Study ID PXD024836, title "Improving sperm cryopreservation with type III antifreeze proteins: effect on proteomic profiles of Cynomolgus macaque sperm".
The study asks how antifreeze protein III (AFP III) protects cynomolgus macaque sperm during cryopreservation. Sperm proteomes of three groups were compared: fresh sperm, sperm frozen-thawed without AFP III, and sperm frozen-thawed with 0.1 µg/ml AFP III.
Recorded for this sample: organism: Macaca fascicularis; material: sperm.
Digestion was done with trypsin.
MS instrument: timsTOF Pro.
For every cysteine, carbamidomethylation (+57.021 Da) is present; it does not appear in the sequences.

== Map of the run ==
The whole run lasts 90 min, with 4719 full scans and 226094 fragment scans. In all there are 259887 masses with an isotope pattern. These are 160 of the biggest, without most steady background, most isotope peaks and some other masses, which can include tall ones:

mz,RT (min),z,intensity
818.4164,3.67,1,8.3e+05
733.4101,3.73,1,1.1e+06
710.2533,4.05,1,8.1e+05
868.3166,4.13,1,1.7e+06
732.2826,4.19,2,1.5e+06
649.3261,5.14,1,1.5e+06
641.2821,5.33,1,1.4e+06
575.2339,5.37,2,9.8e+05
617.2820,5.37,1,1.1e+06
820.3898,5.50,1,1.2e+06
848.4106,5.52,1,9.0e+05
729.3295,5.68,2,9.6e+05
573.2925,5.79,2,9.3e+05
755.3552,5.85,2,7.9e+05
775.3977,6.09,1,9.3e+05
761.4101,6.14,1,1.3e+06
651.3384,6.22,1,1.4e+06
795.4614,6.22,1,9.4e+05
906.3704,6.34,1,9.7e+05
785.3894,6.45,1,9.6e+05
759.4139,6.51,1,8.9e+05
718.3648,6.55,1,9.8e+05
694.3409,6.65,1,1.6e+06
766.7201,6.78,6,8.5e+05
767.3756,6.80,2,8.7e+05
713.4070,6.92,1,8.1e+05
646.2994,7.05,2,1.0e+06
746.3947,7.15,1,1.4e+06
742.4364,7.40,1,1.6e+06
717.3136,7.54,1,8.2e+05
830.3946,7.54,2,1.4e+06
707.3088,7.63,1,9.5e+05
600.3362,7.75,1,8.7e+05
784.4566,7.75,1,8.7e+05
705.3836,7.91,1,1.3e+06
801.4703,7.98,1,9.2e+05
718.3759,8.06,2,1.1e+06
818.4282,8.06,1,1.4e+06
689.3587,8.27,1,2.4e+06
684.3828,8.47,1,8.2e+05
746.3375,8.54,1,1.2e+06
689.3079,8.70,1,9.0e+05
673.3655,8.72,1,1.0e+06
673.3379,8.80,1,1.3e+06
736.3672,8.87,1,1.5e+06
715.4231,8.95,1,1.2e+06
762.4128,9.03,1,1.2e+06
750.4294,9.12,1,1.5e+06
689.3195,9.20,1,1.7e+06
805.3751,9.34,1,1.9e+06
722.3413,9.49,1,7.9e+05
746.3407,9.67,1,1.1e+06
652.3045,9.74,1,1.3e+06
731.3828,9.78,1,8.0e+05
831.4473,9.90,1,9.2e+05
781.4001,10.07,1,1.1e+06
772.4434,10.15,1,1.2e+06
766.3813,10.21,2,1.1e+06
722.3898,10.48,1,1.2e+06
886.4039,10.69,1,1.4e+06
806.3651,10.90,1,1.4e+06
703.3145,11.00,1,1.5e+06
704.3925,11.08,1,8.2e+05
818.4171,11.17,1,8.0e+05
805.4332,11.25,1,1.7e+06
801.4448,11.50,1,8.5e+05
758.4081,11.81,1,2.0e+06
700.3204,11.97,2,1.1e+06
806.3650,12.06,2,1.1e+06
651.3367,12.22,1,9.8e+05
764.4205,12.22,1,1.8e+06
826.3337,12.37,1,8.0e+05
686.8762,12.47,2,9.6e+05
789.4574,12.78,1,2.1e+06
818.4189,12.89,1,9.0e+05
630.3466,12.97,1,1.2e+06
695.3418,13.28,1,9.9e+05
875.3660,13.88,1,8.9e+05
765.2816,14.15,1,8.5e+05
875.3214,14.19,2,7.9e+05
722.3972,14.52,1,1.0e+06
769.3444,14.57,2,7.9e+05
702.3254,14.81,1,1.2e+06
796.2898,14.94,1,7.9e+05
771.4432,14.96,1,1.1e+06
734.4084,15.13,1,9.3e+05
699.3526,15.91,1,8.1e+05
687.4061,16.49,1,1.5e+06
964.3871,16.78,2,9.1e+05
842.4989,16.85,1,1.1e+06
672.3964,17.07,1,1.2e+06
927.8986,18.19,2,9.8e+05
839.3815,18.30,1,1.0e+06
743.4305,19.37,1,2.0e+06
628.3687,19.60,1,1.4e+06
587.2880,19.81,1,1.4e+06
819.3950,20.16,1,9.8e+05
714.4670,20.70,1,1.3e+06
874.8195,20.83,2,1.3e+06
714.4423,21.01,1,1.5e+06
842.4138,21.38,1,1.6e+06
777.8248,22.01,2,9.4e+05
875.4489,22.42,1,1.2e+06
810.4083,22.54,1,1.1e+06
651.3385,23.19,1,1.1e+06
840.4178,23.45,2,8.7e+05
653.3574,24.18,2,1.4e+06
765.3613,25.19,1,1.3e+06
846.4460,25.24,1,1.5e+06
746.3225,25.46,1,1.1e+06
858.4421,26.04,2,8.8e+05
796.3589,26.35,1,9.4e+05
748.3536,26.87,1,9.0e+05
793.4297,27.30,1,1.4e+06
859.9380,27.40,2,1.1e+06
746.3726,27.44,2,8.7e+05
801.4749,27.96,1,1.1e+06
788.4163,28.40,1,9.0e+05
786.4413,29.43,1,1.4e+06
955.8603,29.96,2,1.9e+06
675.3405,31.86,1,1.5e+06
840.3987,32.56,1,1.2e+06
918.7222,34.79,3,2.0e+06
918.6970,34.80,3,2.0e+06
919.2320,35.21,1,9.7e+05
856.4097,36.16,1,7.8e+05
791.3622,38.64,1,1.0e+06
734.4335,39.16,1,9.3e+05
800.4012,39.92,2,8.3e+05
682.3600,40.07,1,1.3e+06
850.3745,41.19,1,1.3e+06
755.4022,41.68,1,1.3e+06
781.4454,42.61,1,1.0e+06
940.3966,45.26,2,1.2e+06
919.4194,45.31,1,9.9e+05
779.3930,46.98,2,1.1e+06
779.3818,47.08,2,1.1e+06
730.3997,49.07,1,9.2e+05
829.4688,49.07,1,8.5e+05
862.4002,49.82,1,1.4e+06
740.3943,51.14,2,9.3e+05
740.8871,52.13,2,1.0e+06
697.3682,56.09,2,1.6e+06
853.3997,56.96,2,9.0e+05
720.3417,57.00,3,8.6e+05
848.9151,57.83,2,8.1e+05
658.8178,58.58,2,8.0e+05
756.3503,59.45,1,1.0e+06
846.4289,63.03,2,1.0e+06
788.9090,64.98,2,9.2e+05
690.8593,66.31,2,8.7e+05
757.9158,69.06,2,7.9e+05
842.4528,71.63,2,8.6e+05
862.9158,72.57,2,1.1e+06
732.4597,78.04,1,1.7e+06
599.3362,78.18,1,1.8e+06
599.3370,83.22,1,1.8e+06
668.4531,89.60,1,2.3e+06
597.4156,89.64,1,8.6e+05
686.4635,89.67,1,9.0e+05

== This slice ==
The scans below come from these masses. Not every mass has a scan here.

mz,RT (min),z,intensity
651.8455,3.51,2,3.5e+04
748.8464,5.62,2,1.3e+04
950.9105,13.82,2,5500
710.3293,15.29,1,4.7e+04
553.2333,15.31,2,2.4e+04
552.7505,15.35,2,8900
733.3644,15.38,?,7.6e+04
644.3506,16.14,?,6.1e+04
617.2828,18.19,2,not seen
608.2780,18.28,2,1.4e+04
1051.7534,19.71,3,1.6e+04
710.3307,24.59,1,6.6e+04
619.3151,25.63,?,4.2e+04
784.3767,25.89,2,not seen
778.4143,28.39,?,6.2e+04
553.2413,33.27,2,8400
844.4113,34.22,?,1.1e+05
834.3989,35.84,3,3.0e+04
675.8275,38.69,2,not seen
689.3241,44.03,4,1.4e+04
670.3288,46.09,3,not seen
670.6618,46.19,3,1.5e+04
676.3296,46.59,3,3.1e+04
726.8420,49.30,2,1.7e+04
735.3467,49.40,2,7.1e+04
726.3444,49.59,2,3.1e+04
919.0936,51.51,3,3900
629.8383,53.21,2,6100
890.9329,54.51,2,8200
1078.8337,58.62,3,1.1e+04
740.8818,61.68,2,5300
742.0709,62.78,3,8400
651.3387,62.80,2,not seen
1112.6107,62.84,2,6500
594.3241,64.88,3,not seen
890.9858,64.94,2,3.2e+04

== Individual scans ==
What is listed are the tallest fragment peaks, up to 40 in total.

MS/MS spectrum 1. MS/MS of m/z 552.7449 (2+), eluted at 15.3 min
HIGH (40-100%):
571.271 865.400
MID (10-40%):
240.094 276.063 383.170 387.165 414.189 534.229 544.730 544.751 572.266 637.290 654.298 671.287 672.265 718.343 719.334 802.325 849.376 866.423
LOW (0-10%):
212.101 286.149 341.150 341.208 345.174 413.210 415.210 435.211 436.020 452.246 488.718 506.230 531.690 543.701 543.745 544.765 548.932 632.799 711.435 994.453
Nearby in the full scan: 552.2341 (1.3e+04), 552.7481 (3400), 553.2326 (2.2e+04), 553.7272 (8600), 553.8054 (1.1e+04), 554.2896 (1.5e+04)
Assignments: y4 at 571.271; y5 +F at 718.343; y6 +F at 865.400; y7++ +E[Dehydrated] at 488.718; b2 +QE[Dehydrated] at 240.094; b3 +F at 387.165; b4 +F at 534.229; b5 +H at 671.287; b6 +M at 802.325; y2-NH3 at 286.149; a2 at 212.101; precursor-H2O++ at 543.745
Match: QE[Dehydrated]FFHMQR [90%]

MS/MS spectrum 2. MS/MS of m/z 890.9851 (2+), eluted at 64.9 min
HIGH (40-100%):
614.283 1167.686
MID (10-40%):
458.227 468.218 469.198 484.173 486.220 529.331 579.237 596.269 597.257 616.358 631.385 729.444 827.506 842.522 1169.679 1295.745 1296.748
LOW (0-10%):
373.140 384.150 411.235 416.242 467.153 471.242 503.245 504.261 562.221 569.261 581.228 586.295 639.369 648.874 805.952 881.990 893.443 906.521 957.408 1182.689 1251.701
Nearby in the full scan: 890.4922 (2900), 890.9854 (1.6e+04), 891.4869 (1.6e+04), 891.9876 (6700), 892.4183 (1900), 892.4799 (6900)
Assignments: y4 at 416.242; y5 +L at 529.331; y6 +S at 616.358; y7 +I at 729.444; y8 +L at 842.522; y11 +PDL at 1167.686; y12 +Q at 1295.745; b5 at 373.140; b6 +I at 486.220; b7 +Q at 614.283; y12-H2O++ at 639.369; b6-H2O at 468.218; b6-NH3 at 469.198; b7-H2O at 596.269; b7-NH3 at 597.257; precursor-H2O++ at 881.990; y12 M+1 at 1296.748
Match: GNSGGIQPDLLISLTAPK [90%]

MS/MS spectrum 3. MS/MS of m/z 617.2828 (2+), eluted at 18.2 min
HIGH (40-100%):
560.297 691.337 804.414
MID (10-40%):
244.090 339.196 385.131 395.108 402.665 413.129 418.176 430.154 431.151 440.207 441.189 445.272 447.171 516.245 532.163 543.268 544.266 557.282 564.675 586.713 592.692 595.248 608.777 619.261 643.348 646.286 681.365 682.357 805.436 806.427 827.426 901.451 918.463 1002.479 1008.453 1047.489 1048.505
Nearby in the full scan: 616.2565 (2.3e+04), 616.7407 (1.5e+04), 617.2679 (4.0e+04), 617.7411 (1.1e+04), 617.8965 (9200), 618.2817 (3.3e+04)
Assignments: y4 at 445.272; y5 +D at 560.297; y6 +M at 691.337; y7 +L at 804.414; y8 +N at 918.463; b4 at 430.154; y5-NH3 at 543.268; b4-NH3 at 413.129; precursor-NH3++ at 608.777; int. EN at 244.090
Match: GEENLMDAQVK [99%]

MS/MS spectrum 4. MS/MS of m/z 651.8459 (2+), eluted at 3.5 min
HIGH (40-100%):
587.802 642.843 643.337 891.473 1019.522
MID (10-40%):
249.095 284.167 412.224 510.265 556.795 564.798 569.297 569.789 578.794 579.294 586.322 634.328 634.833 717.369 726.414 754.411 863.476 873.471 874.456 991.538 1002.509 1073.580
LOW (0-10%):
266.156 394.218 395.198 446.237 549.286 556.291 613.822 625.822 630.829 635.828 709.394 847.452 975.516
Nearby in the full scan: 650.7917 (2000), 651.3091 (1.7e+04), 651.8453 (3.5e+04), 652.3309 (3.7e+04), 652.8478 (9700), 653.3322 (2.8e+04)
Assignments: y2 +HK at 284.167; y3 +Q at 412.224; y4 +H at 549.286; y6 +PA at 717.369; y7 +R at 873.471; y9 +SL at 1073.580; b5 at 586.322; b7 +PA at 754.411; b8 +H at 891.473; b8++ at 446.237; b9 +Q at 1019.522; b9++ at 510.265; b10++ +H at 578.794; y2-H2O at 266.156; y3-NH3 at 395.198; b5-NH3 at 569.297; b10-H2O++ at 569.789; a7 at 726.414; a8 at 863.476; precursor-H2O++ at 642.843; precursor-NH3++ at 643.337; b10++ M+1 at 579.294
Match: QTSLRPAHQHK [99%]

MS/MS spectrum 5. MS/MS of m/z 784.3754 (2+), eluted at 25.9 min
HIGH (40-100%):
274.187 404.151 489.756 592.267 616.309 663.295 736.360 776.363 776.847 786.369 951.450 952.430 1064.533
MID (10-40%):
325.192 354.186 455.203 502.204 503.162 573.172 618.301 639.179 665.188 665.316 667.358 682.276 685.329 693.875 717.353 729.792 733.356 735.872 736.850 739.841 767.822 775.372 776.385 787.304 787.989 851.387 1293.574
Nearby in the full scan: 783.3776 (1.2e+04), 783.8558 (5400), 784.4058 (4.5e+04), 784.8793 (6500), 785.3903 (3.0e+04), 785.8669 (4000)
Assignments: y2 +VR at 274.187; y5 +EFD at 665.316; y8 +TGQ at 951.450; y9 +L at 1064.533; b5 at 616.309; b6 +T at 717.353; b11 at 1293.574; precursor-NH3++ at 775.372
Match: CKDVLTGQEFDVR as its M+1 isotope [85%]; or something unlisted [15%]

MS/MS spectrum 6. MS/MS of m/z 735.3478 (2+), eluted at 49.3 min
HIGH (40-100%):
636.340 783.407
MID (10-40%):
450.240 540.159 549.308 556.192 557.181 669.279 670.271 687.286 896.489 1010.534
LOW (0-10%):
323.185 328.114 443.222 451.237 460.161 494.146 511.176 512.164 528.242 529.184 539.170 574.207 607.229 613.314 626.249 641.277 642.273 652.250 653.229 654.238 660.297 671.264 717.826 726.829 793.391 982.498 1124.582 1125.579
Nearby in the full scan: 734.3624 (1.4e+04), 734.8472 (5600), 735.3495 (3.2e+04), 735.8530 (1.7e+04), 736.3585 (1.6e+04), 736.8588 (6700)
Assignments: y3 +QFR at 450.240; y4 +V at 549.308; y5 +S at 636.340; y6 +F at 783.407; y7 +L at 896.489; y8 +N at 1010.534; y9 +N at 1124.582; y10++ +T at 613.314; b4 at 460.161; b5 +N at 574.207; b6 +L at 687.286; b3-H2O at 328.114; b5-H2O at 556.192; b5-NH3 at 557.181; b6-H2O at 669.279; precursor-NH3++ at 726.829; int. TNNL at 443.222; y9 M+1 at 1125.579
Match: EDTNNLFSVQFR [99%]

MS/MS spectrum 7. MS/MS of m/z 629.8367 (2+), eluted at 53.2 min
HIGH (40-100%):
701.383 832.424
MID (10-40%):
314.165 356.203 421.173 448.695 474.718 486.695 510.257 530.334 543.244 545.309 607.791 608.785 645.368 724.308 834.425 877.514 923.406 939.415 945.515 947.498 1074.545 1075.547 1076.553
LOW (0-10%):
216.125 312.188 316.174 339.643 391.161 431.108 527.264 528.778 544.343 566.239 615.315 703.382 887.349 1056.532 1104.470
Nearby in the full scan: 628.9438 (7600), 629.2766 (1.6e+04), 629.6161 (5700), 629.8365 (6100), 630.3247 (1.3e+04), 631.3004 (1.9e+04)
Assignments: y4 at 545.309; y6 +GV at 701.383; y7 +M at 832.424; y8 +L at 945.515; y9 +E at 1074.545; b3 +ALE at 314.165; b6 +LMG at 615.315; y9-H2O at 1056.532; y9-H2O++ at 528.778; y9 M+1 at 1075.547; y9 M+2 at 1076.553
Match: ALELMGVQLER [99%]

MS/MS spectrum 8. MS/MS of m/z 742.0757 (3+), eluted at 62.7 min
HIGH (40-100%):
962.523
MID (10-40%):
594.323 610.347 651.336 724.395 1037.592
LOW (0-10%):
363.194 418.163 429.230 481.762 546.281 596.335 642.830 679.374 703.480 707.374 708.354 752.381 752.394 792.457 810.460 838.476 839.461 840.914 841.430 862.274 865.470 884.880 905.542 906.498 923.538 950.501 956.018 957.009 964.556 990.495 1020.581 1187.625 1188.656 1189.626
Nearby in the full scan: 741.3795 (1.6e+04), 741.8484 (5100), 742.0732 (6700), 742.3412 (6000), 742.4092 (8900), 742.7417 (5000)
Assignments: y5 at 651.336; y6 +T at 752.394; y7 +I at 865.470; y8 +P at 962.523; y8++ at 481.762; y10 +PQ at 1187.625; y10++ at 594.323; y17++ at 956.018; b6 at 596.335; b8 +TL at 810.460; b9 +I at 923.538; b10 +N at 1037.592; y11-NH3++ at 642.830; b7-H2O at 679.374; b8-H2O at 792.457; b9-H2O at 905.542; b10-NH3 at 1020.581; int. PANTLI at 610.347
Match: ISIPANTLINPQPITTFQQK [90%]

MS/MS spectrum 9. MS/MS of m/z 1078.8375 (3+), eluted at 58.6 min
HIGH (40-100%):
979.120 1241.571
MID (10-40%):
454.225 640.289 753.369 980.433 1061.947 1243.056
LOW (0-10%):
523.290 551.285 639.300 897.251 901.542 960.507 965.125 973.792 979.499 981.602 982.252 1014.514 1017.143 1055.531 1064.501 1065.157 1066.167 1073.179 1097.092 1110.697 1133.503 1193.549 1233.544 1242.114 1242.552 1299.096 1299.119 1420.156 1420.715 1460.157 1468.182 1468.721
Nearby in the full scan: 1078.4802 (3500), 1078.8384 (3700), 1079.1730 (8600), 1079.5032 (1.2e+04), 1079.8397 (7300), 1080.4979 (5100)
Assignments: none
Match: no confident match

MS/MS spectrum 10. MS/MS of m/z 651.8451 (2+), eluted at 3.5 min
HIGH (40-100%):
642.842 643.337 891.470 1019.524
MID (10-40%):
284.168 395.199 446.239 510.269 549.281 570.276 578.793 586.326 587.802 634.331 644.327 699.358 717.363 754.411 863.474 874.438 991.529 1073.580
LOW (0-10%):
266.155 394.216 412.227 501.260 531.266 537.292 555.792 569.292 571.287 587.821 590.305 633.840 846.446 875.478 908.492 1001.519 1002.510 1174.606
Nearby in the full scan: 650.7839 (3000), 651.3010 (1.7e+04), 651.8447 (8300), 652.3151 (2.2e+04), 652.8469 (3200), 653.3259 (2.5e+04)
Same precursor as scan 4 and at about the same time. Shared peaks include that scan's b9, b9++, b10++, y2, y3, y4, y6 and y9.
Assignments: y2 +HK at 284.168; y3 +Q at 412.227; y4 +H at 549.281; y6 +PA at 717.363; y9 +SLR at 1073.580; y9++ at 537.292; y10++ +T at 587.821; b5 at 586.326; b7 +PA at 754.411; b8 +H at 891.470; b8++ at 446.239; b9 +Q at 1019.524; b9++ at 510.269; b10++ +H at 578.793; y3-H2O at 394.216; y3-NH3 at 395.199; b5-NH3 at 569.292; b8-NH3 at 874.438; b9-H2O at 1001.519; b9-NH3 at 1002.510; b9-H2O++ at 501.260; b10-NH3++ at 570.276; a8 at 863.474; a9 at 991.529; precursor-H2O++ at 642.842; precursor-NH3++ at 643.337
Match: QTSLRPAHQHK [99%]

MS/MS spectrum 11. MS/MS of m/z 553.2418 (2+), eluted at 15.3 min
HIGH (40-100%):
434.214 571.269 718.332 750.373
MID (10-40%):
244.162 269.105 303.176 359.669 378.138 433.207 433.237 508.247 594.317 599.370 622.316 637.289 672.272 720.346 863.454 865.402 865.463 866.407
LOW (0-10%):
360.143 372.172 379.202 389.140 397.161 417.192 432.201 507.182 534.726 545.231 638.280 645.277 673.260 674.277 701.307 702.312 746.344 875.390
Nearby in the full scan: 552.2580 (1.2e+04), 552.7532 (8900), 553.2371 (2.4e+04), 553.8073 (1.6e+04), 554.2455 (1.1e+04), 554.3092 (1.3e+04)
Against scan 1, this peptide measures about 0.99 Da heavier. Shared peaks include scan 1's y4, y5 and y6. Moved by the same mass: that scan's b5 to 672.272.
Assignments: y2 +QR at 303.176; y3 +M at 434.214; y4 +H at 571.269; y5 +F at 718.332; y5++ at 359.669; y6 +F at 865.402; y6++ at 433.207; b5 at 672.272; y3-NH3 at 417.192; y5-NH3 at 701.307; int. HM at 269.105; int. HMQ at 397.161; int. FFH at 432.201
Match: [Gln->pyro-Glu]-QEFFHMQR [99%]

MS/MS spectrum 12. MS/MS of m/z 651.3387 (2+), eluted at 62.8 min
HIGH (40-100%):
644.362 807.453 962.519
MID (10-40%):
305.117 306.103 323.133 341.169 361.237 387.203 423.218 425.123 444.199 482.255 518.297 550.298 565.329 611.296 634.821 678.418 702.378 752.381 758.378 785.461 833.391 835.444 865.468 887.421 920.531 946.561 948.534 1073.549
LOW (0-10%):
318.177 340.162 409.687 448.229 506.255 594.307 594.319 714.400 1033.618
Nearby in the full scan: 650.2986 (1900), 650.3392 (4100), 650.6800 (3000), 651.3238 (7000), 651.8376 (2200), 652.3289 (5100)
Against scan 8, this peptide measures about 922.54 Da lighter. The peaks in common include scan 8's y7, y8 and y10++.
Assignments: y7 at 865.468; y8 +P at 962.519; y10++ +PQ at 594.319; b3 +NPQ at 340.162; b5 +PI at 550.298; b7 +TT at 752.381; y9-NH3 at 1073.549; b3-NH3 at 323.133
Match: NPQPITTFQQK [99%]

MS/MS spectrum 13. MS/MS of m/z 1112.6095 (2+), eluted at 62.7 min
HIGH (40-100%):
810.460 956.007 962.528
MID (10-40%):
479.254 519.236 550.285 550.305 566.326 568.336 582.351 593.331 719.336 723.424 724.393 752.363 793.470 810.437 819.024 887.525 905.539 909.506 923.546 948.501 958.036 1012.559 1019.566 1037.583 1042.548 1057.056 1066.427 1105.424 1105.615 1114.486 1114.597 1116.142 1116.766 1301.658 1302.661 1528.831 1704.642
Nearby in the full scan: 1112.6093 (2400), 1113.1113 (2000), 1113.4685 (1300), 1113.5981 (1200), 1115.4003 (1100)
The same neutral mass as scan 8, at another charge and at about the same time. The peaks in common include scan 8's b8, b9, b10, y8 and y17++.
Assignments: y4 at 550.305; y8 at 962.528; y11 +NPQ at 1301.658; y17++ at 956.007; y18++ +I at 1012.559; b8 at 810.460; b9 +I at 923.546; b10 +N at 1037.583; b9-H2O at 905.539; b10-H2O at 1019.566
Match: ISIPANTLINPQPITTFQQK [90%]

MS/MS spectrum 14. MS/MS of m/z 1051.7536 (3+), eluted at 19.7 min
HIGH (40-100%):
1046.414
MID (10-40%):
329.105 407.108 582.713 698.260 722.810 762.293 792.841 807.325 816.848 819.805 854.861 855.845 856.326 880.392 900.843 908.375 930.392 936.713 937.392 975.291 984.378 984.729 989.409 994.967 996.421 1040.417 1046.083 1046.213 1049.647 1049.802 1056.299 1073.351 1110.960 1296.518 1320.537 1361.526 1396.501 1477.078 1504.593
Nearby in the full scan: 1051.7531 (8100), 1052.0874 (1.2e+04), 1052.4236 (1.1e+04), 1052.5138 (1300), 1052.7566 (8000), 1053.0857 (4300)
Assignments: y6 at 807.325; y11++ at 698.260; y12++ +Q at 762.293; y16++ at 984.378; b15++ at 722.810; b18++ +WQT at 930.392; b4-H2O at 329.105; precursor-NH3+++ at 1046.083; precursor-NH3+++ M+1 at 1046.414
Match: SDGSPAGDKEELGNSWQTDQDEDQECQK [60%]; or something unlisted [40%]

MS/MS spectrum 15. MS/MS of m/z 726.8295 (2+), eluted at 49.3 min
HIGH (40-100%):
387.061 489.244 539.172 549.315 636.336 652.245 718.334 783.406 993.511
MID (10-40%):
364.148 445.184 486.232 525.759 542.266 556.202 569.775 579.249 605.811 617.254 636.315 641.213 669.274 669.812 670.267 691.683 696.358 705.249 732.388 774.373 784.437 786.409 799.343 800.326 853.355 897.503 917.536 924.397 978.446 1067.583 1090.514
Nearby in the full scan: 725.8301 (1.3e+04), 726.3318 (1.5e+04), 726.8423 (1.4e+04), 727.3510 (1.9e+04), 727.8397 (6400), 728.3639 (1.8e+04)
Assignments: y4 at 549.315; y5 +S at 636.336; y6 +F at 783.406; y8 +N[Ammonia-loss]L at 993.511; b6 at 670.267; y9-NH3 at 1090.514; b5-H2O at 539.172; b6-H2O at 652.245; precursor-NH3++ at 718.334
Match: EDTNN[Ammonia-loss]LFSVQFR [40%]; or something unlisted [60%]

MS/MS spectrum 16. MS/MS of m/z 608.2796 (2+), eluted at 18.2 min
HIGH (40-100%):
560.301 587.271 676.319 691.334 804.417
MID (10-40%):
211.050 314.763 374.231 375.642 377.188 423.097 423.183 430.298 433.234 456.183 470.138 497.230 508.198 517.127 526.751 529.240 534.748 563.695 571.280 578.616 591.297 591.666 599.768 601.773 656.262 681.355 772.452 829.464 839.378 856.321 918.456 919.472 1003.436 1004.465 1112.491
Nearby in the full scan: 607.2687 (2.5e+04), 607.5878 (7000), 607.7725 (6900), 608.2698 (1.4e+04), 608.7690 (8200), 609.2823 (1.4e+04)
Assignments: y3 +QVK at 374.231; y5 +DA at 560.301; y6 +M at 691.334; y7 +L at 804.417; y8 +N at 918.456; b6 at 656.262; b5-NH3 at 508.198; precursor-NH3++ at 599.768
Match: GE[Dehydrated]ENLMDAQVK [20%]; or GEE[Dehydrated]NLMDAQVK [20%]; or something unlisted [60%]

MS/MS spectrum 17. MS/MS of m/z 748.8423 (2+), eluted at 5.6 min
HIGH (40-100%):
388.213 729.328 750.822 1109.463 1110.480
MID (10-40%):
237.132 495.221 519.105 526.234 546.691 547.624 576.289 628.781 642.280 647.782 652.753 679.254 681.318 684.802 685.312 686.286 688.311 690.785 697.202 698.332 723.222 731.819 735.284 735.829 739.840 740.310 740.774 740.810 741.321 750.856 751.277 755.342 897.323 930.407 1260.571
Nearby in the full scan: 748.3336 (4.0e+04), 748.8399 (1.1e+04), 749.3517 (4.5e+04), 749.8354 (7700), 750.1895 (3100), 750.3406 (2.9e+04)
Assignments: none
Match: no peptide assigned

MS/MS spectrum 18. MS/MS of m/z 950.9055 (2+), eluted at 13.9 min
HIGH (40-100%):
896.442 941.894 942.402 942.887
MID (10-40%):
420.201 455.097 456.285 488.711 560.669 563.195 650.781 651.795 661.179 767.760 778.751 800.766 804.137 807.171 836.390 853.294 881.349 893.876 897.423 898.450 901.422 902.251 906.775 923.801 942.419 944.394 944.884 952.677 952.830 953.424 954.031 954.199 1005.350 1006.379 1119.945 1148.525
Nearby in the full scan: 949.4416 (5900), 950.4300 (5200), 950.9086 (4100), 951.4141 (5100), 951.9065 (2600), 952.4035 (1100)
Assignments: y4 at 456.285; y8 at 896.442; y10 +HD at 1148.525; precursor-H2O++ at 941.894; precursor-NH3++ at 942.402
Match: ENYVSCHDPNNDAPLR [60%]; or something unlisted [40%]

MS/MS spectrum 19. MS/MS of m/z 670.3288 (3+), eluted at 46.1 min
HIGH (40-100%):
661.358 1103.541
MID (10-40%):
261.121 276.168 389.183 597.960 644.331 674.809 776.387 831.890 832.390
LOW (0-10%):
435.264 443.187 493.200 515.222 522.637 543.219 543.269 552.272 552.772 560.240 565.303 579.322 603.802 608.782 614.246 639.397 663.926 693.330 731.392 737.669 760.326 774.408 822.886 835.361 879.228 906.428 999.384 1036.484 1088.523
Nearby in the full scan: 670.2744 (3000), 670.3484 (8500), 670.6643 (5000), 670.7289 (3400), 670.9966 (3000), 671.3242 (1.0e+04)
Assignments: y3 +FIR at 435.264; y5 +PE at 661.358; y6 +D at 776.387; y9 +PT[Dehydrated]F at 1103.541; y9++ at 552.272; y14++ at 831.890; b12++ at 674.809; y5-NH3 at 644.331; y7-NH3 at 906.428; y9-H2O++ at 543.269; y12-NH3++ at 693.330; y14-H2O++ at 822.886; b11-NH3++ at 608.782; int. PY at 261.121; int. FK at 276.168; int. PT[Dehydrated]FD at 443.187; int. PYQGN at 560.240; y9++ M+1 at 552.772; y14++ M+1 at 832.390
Match: AFKPYQGNPT[Dehydrated]FDPEFIR [35%]; or something unlisted [65%]

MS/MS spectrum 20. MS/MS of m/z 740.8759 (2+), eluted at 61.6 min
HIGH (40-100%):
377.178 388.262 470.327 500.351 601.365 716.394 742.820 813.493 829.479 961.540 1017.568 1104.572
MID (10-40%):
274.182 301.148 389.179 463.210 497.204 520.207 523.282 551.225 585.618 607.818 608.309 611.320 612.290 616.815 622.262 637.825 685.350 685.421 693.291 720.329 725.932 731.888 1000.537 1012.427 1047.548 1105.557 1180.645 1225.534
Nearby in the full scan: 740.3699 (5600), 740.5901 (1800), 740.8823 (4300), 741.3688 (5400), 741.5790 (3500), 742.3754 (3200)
Assignments: y4 at 470.327; y5 +M at 601.365; y6 +D at 716.394; y7 +I at 829.479; y9 +SM at 1047.548; y10 +G at 1104.572; y11++ +Q at 616.815; b3 +TFQ at 377.178; y11-H2O++ at 607.818; y11-NH3++ at 608.309; int. GSMI at 389.179
Match: TFQGSMIDMPLLK [99%]

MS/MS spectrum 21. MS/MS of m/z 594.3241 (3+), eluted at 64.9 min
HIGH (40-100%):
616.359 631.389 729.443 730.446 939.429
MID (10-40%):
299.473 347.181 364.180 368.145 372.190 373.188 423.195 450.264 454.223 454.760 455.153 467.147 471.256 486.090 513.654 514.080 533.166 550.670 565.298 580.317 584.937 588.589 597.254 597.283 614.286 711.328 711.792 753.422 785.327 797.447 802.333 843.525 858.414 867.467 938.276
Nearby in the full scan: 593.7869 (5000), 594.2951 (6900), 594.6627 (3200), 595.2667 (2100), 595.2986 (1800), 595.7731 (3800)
Same neutral mass as scan 2, in a different charge state and at about the same time. The peaks in common include scan 2's b7, y6 and y7.
Assignments: y6 at 616.359; y7 +I at 729.443; b7 at 614.286; b8 +P at 711.328; y15-NH3++ at 753.422; b7-NH3 at 597.254
Match: GNSGGIQPDLLISLTAPK [50%]; or something unlisted [50%]

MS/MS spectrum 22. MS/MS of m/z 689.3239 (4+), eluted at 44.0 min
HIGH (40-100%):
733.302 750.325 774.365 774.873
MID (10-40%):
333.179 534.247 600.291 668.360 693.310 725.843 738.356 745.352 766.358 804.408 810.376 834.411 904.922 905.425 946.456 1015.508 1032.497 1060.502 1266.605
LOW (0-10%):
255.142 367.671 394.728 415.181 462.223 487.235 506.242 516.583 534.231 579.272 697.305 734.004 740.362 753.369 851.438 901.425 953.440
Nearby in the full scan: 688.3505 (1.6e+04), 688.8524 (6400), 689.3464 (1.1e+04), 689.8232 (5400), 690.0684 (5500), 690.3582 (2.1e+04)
Assignments: y3 +ADK at 333.179; y4 +E at 462.223; y6 +YL at 738.356; y7 +I at 851.438; y13++ at 725.843; y14++ +P at 774.365; y14+++ at 516.583; y17++ +GGF at 904.922; b7 at 693.310; b8 +G at 750.325; b10 +PV at 946.456; b12 +GG at 1060.502; b16++ at 745.352; y7-NH3 at 834.411; b5-H2O at 487.235; b8-NH3 at 733.302; b9-H2O++ at 415.181; a12 at 1032.497; y14++ M+1 at 774.873
Match: NGPVHGMGPVGGFPNAGGHYIYLEADK [90%]

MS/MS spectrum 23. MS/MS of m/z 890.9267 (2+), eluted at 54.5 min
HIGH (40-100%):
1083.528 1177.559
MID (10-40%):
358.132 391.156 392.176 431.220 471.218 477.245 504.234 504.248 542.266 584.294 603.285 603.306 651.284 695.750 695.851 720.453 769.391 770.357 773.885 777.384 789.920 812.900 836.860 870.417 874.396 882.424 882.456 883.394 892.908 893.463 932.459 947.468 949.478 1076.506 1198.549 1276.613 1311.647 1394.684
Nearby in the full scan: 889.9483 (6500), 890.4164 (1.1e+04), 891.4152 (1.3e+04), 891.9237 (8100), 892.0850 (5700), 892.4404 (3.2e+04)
Assignments: none
Match: unidentified

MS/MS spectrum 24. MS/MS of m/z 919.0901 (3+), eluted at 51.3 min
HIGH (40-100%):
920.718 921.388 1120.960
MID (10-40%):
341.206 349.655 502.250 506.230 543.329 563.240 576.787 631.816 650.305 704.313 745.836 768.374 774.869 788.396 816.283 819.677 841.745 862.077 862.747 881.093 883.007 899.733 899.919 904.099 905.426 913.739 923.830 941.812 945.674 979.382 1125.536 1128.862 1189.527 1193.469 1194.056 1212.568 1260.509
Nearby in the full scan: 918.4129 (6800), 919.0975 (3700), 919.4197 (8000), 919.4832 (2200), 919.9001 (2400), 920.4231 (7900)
Assignments: y22++ at 1125.536; y23++ +H at 1194.056; b5 at 506.230; b16++ at 745.836
Match: N[Deamidated]GPVHGMGPVGGFPNAGGHYIYLEADK [30%]; or NGPVHGMGPVGGFPN[Deamidated]AGGHYIYLEADK [5%]; or something unlisted [65%]

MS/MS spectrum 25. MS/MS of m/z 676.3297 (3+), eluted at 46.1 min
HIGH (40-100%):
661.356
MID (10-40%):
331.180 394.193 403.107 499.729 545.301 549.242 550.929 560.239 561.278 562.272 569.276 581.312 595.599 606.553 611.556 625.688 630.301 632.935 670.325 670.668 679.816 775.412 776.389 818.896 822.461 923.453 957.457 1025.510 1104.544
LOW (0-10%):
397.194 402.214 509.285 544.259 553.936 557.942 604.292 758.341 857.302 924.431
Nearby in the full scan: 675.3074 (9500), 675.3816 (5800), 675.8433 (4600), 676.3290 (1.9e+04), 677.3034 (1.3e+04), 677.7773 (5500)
Assignments: y5 at 661.356; y5++ at 331.180; y6 +D at 776.389; y7 +F at 923.453; y9++ +PT at 561.278; b10 at 1104.544; b10-NH3++ at 544.259; precursor-H2O+++ at 670.325; precursor-NH3+++ at 670.668; int. PYQGN at 560.239
Match: AFKPYQGNPTFDPEFIR [90%]

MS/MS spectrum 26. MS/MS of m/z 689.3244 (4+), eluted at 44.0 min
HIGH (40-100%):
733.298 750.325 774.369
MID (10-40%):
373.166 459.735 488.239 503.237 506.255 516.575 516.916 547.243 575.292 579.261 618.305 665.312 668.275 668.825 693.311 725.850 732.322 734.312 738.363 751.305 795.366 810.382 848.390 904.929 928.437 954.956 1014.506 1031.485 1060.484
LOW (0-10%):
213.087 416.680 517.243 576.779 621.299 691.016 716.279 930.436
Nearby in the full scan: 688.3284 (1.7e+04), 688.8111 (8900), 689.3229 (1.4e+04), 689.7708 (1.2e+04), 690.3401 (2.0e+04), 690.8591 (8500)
Same precursor as scan 22 and at about the same time. The peaks in common include that scan's b7, b8, b12, y6, y13++, y14++, y14+++ and y17++.
Assignments: y5 at 575.292; y6 +Y at 738.363; y8 +YI at 1014.506; y12++ at 668.825; y13++ +N at 725.850; y14++ +P at 774.369; y14+++ at 516.575; y17++ +GGF at 904.929; y20++ +GPV at 1031.485; b7 at 693.311; b8 +G at 750.325; b12 at 1060.484; b8-H2O at 732.322; b8-NH3 at 733.298; b10-H2O at 928.437; a7 at 665.312
Match: NGPVHGMGPVGGFPNAGGHYIYLEADK [90%]

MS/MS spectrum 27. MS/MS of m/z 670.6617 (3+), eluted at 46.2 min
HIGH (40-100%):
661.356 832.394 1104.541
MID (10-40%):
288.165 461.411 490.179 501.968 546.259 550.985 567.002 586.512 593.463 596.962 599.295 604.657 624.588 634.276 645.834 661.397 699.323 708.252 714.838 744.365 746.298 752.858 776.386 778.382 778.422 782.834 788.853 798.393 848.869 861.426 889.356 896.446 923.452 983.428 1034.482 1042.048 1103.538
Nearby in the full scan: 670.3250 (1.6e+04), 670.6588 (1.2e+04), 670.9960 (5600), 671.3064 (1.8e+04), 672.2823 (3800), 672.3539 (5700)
Assignments: y5 at 661.356; y6 +D at 776.386; y7 +F at 923.452; y14++ at 832.394; y15++ +K at 896.446; y9-H2O at 1103.538; y9-NH3 at 1104.541; b13-H2O++ at 714.838
Match: AFKPYQGN[Ammonia-loss]PTFDPEFIR [20%]; or AFKPYQ[Ammonia-loss]GNPTFDPEFIR [15%]; or something unlisted [65%]

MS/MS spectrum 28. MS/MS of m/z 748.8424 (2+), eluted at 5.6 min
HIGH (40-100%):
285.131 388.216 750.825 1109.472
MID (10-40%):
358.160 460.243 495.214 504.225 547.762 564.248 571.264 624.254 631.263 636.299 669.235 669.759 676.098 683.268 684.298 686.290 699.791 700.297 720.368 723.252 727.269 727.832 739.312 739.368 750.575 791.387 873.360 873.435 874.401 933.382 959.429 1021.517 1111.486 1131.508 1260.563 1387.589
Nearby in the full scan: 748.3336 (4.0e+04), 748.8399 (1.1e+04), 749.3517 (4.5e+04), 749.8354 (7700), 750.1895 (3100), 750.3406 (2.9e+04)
Assignments: y4 at 388.216; y9 at 873.435; y11 +EE at 1131.508; y12 +E at 1260.563; b4 at 495.214; b5 +E at 624.254; b10 at 1109.472; int. VEE at 358.160
Match: HVEEEGKGQDPSGK [85%]; or something unlisted [15%]

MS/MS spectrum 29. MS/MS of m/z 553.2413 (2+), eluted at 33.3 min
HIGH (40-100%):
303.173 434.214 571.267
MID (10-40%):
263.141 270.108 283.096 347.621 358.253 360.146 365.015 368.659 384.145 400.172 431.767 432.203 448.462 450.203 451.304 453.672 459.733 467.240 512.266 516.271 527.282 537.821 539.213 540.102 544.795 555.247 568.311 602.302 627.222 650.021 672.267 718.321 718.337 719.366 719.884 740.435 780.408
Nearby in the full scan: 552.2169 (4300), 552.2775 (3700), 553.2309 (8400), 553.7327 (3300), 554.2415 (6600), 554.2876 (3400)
Same precursor as scan 11, but 18 min later. Shared peaks include scan 11's b5, y2, y3, y4 and y5.
Assignments: y2 +QR at 303.173; y3 +M at 434.214; y4 +H at 571.267; y5 +F at 718.337; b5 at 672.267; a3 at 360.146
Match: [Gln->pyro-Glu]-QEFFHMQR [95%]

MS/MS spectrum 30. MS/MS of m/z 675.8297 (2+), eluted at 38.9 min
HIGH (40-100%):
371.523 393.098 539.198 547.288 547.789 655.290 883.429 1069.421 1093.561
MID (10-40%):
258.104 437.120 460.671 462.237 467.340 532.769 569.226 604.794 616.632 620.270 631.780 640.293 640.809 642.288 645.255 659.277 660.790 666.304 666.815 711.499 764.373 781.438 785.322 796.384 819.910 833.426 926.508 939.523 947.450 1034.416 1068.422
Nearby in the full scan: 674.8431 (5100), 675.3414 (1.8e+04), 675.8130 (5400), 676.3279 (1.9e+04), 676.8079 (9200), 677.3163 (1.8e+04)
Assignments: y6 at 796.384; y7 +S at 883.429; y9 +PI at 1093.561; y9++ at 547.288; y10++ +D at 604.794; b3 +AAD at 258.104; b7-NH3 at 666.304; y9++ M+1 at 547.789
Match: AADPISQCFTLK [90%]

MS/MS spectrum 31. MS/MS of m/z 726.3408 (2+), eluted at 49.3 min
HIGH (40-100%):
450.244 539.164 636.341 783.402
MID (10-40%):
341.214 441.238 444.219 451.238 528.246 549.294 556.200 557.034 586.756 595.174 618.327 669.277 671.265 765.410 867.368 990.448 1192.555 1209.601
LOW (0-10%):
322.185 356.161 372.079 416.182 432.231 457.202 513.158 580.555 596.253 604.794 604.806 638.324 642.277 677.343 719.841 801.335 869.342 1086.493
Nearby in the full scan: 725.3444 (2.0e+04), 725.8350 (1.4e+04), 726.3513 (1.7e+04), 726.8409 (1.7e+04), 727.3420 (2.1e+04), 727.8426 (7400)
Assignments: y2 +FR at 322.185; y3 +Q at 450.244; y5 +SV at 636.341; y6 +F at 783.402; b5 at 556.200; b6 +L at 669.277; y3-H2O at 432.231; y5-H2O at 618.327; y6-H2O at 765.410; y10-NH3++ at 604.806; b5-NH3 at 539.164
Match: [Glu->pyro-Glu]-EDTNNLFSVQFR [40%]; or something unlisted [60%]

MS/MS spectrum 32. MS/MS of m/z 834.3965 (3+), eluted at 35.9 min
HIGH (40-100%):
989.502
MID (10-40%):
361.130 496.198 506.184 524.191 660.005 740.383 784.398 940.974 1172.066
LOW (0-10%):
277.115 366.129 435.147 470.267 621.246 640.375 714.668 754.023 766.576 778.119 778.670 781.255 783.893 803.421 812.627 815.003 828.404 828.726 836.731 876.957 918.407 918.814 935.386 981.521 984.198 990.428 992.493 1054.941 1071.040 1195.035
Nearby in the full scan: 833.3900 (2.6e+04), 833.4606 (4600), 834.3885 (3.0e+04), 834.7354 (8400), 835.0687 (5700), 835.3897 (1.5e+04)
Assignments: y4 at 470.267; y6 +AV at 640.375; y7 +Y at 803.421; y14++ at 740.383; y15++ +S at 783.893; y17++ +SV at 876.957; y18++ +Q at 940.974; y19++ +P at 989.502; y20++ +Y at 1071.040; y22++ +SD at 1172.066; b4 at 361.130; b5 +Y at 524.191; b6 +P at 621.246; b9 +QSV at 935.386; b5-H2O at 506.184; a5 at 496.198; precursor-H2O+++ at 828.404; precursor-NH3+++ at 828.726; int. SDY at 366.129
Match: SASDYPQSVSLQSGPGHYAVPTPR [90%]

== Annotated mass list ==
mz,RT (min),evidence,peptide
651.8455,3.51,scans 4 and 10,QTSLRPAHQHK
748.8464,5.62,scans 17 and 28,HVEEEGKGQDPSGK
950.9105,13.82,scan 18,ENYVSCHDPNNDAPLR (uncertain)
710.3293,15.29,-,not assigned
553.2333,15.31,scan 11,[Gln->pyro-Glu]-QEFFHMQR
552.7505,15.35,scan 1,QE[Dehydrated]FFHMQR
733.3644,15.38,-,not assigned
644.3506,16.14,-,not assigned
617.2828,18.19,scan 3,GEENLMDAQVK
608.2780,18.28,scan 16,GE[Dehydrated]ENLMDAQVK (only a guess)
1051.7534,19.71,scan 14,SDGSPAGDKEELGNSWQTDQDEDQECQK (uncertain)
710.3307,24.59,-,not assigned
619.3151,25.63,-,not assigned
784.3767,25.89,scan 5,CKDVLTGQEFDVR as its M+1 isotope
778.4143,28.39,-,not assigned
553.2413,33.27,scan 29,[Gln->pyro-Glu]-QEFFHMQR
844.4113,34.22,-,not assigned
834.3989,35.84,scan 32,SASDYPQSVSLQSGPGHYAVPTPR
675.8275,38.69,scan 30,AADPISQCFTLK
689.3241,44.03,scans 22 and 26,NGPVHGMGPVGGFPNAGGHYIYLEADK
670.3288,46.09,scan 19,AFKPYQGNPT[Dehydrated]FDPEFIR (only a guess)
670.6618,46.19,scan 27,AFKPYQGN[Ammonia-loss]PTFDPEFIR (only a guess)
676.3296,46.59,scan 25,AFKPYQGNPTFDPEFIR
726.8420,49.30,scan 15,EDTNN[Ammonia-loss]LFSVQFR (only a guess)
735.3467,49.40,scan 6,EDTNNLFSVQFR
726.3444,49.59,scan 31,[Glu->pyro-Glu]-EDTNNLFSVQFR (only a guess)
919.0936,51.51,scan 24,N[Deamidated]GPVHGMGPVGGFPNAGGHYIYLEADK (only a guess)
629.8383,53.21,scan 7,ALELMGVQLER
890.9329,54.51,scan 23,not assigned
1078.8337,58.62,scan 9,not assigned
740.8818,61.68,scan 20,TFQGSMIDMPLLK
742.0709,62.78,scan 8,ISIPANTLINPQPITTFQQK
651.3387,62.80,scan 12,NPQPITTFQQK
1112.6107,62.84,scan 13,ISIPANTLINPQPITTFQQK
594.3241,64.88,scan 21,GNSGGIQPDLLISLTAPK (uncertain)
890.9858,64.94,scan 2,GNSGGIQPDLLISLTAPK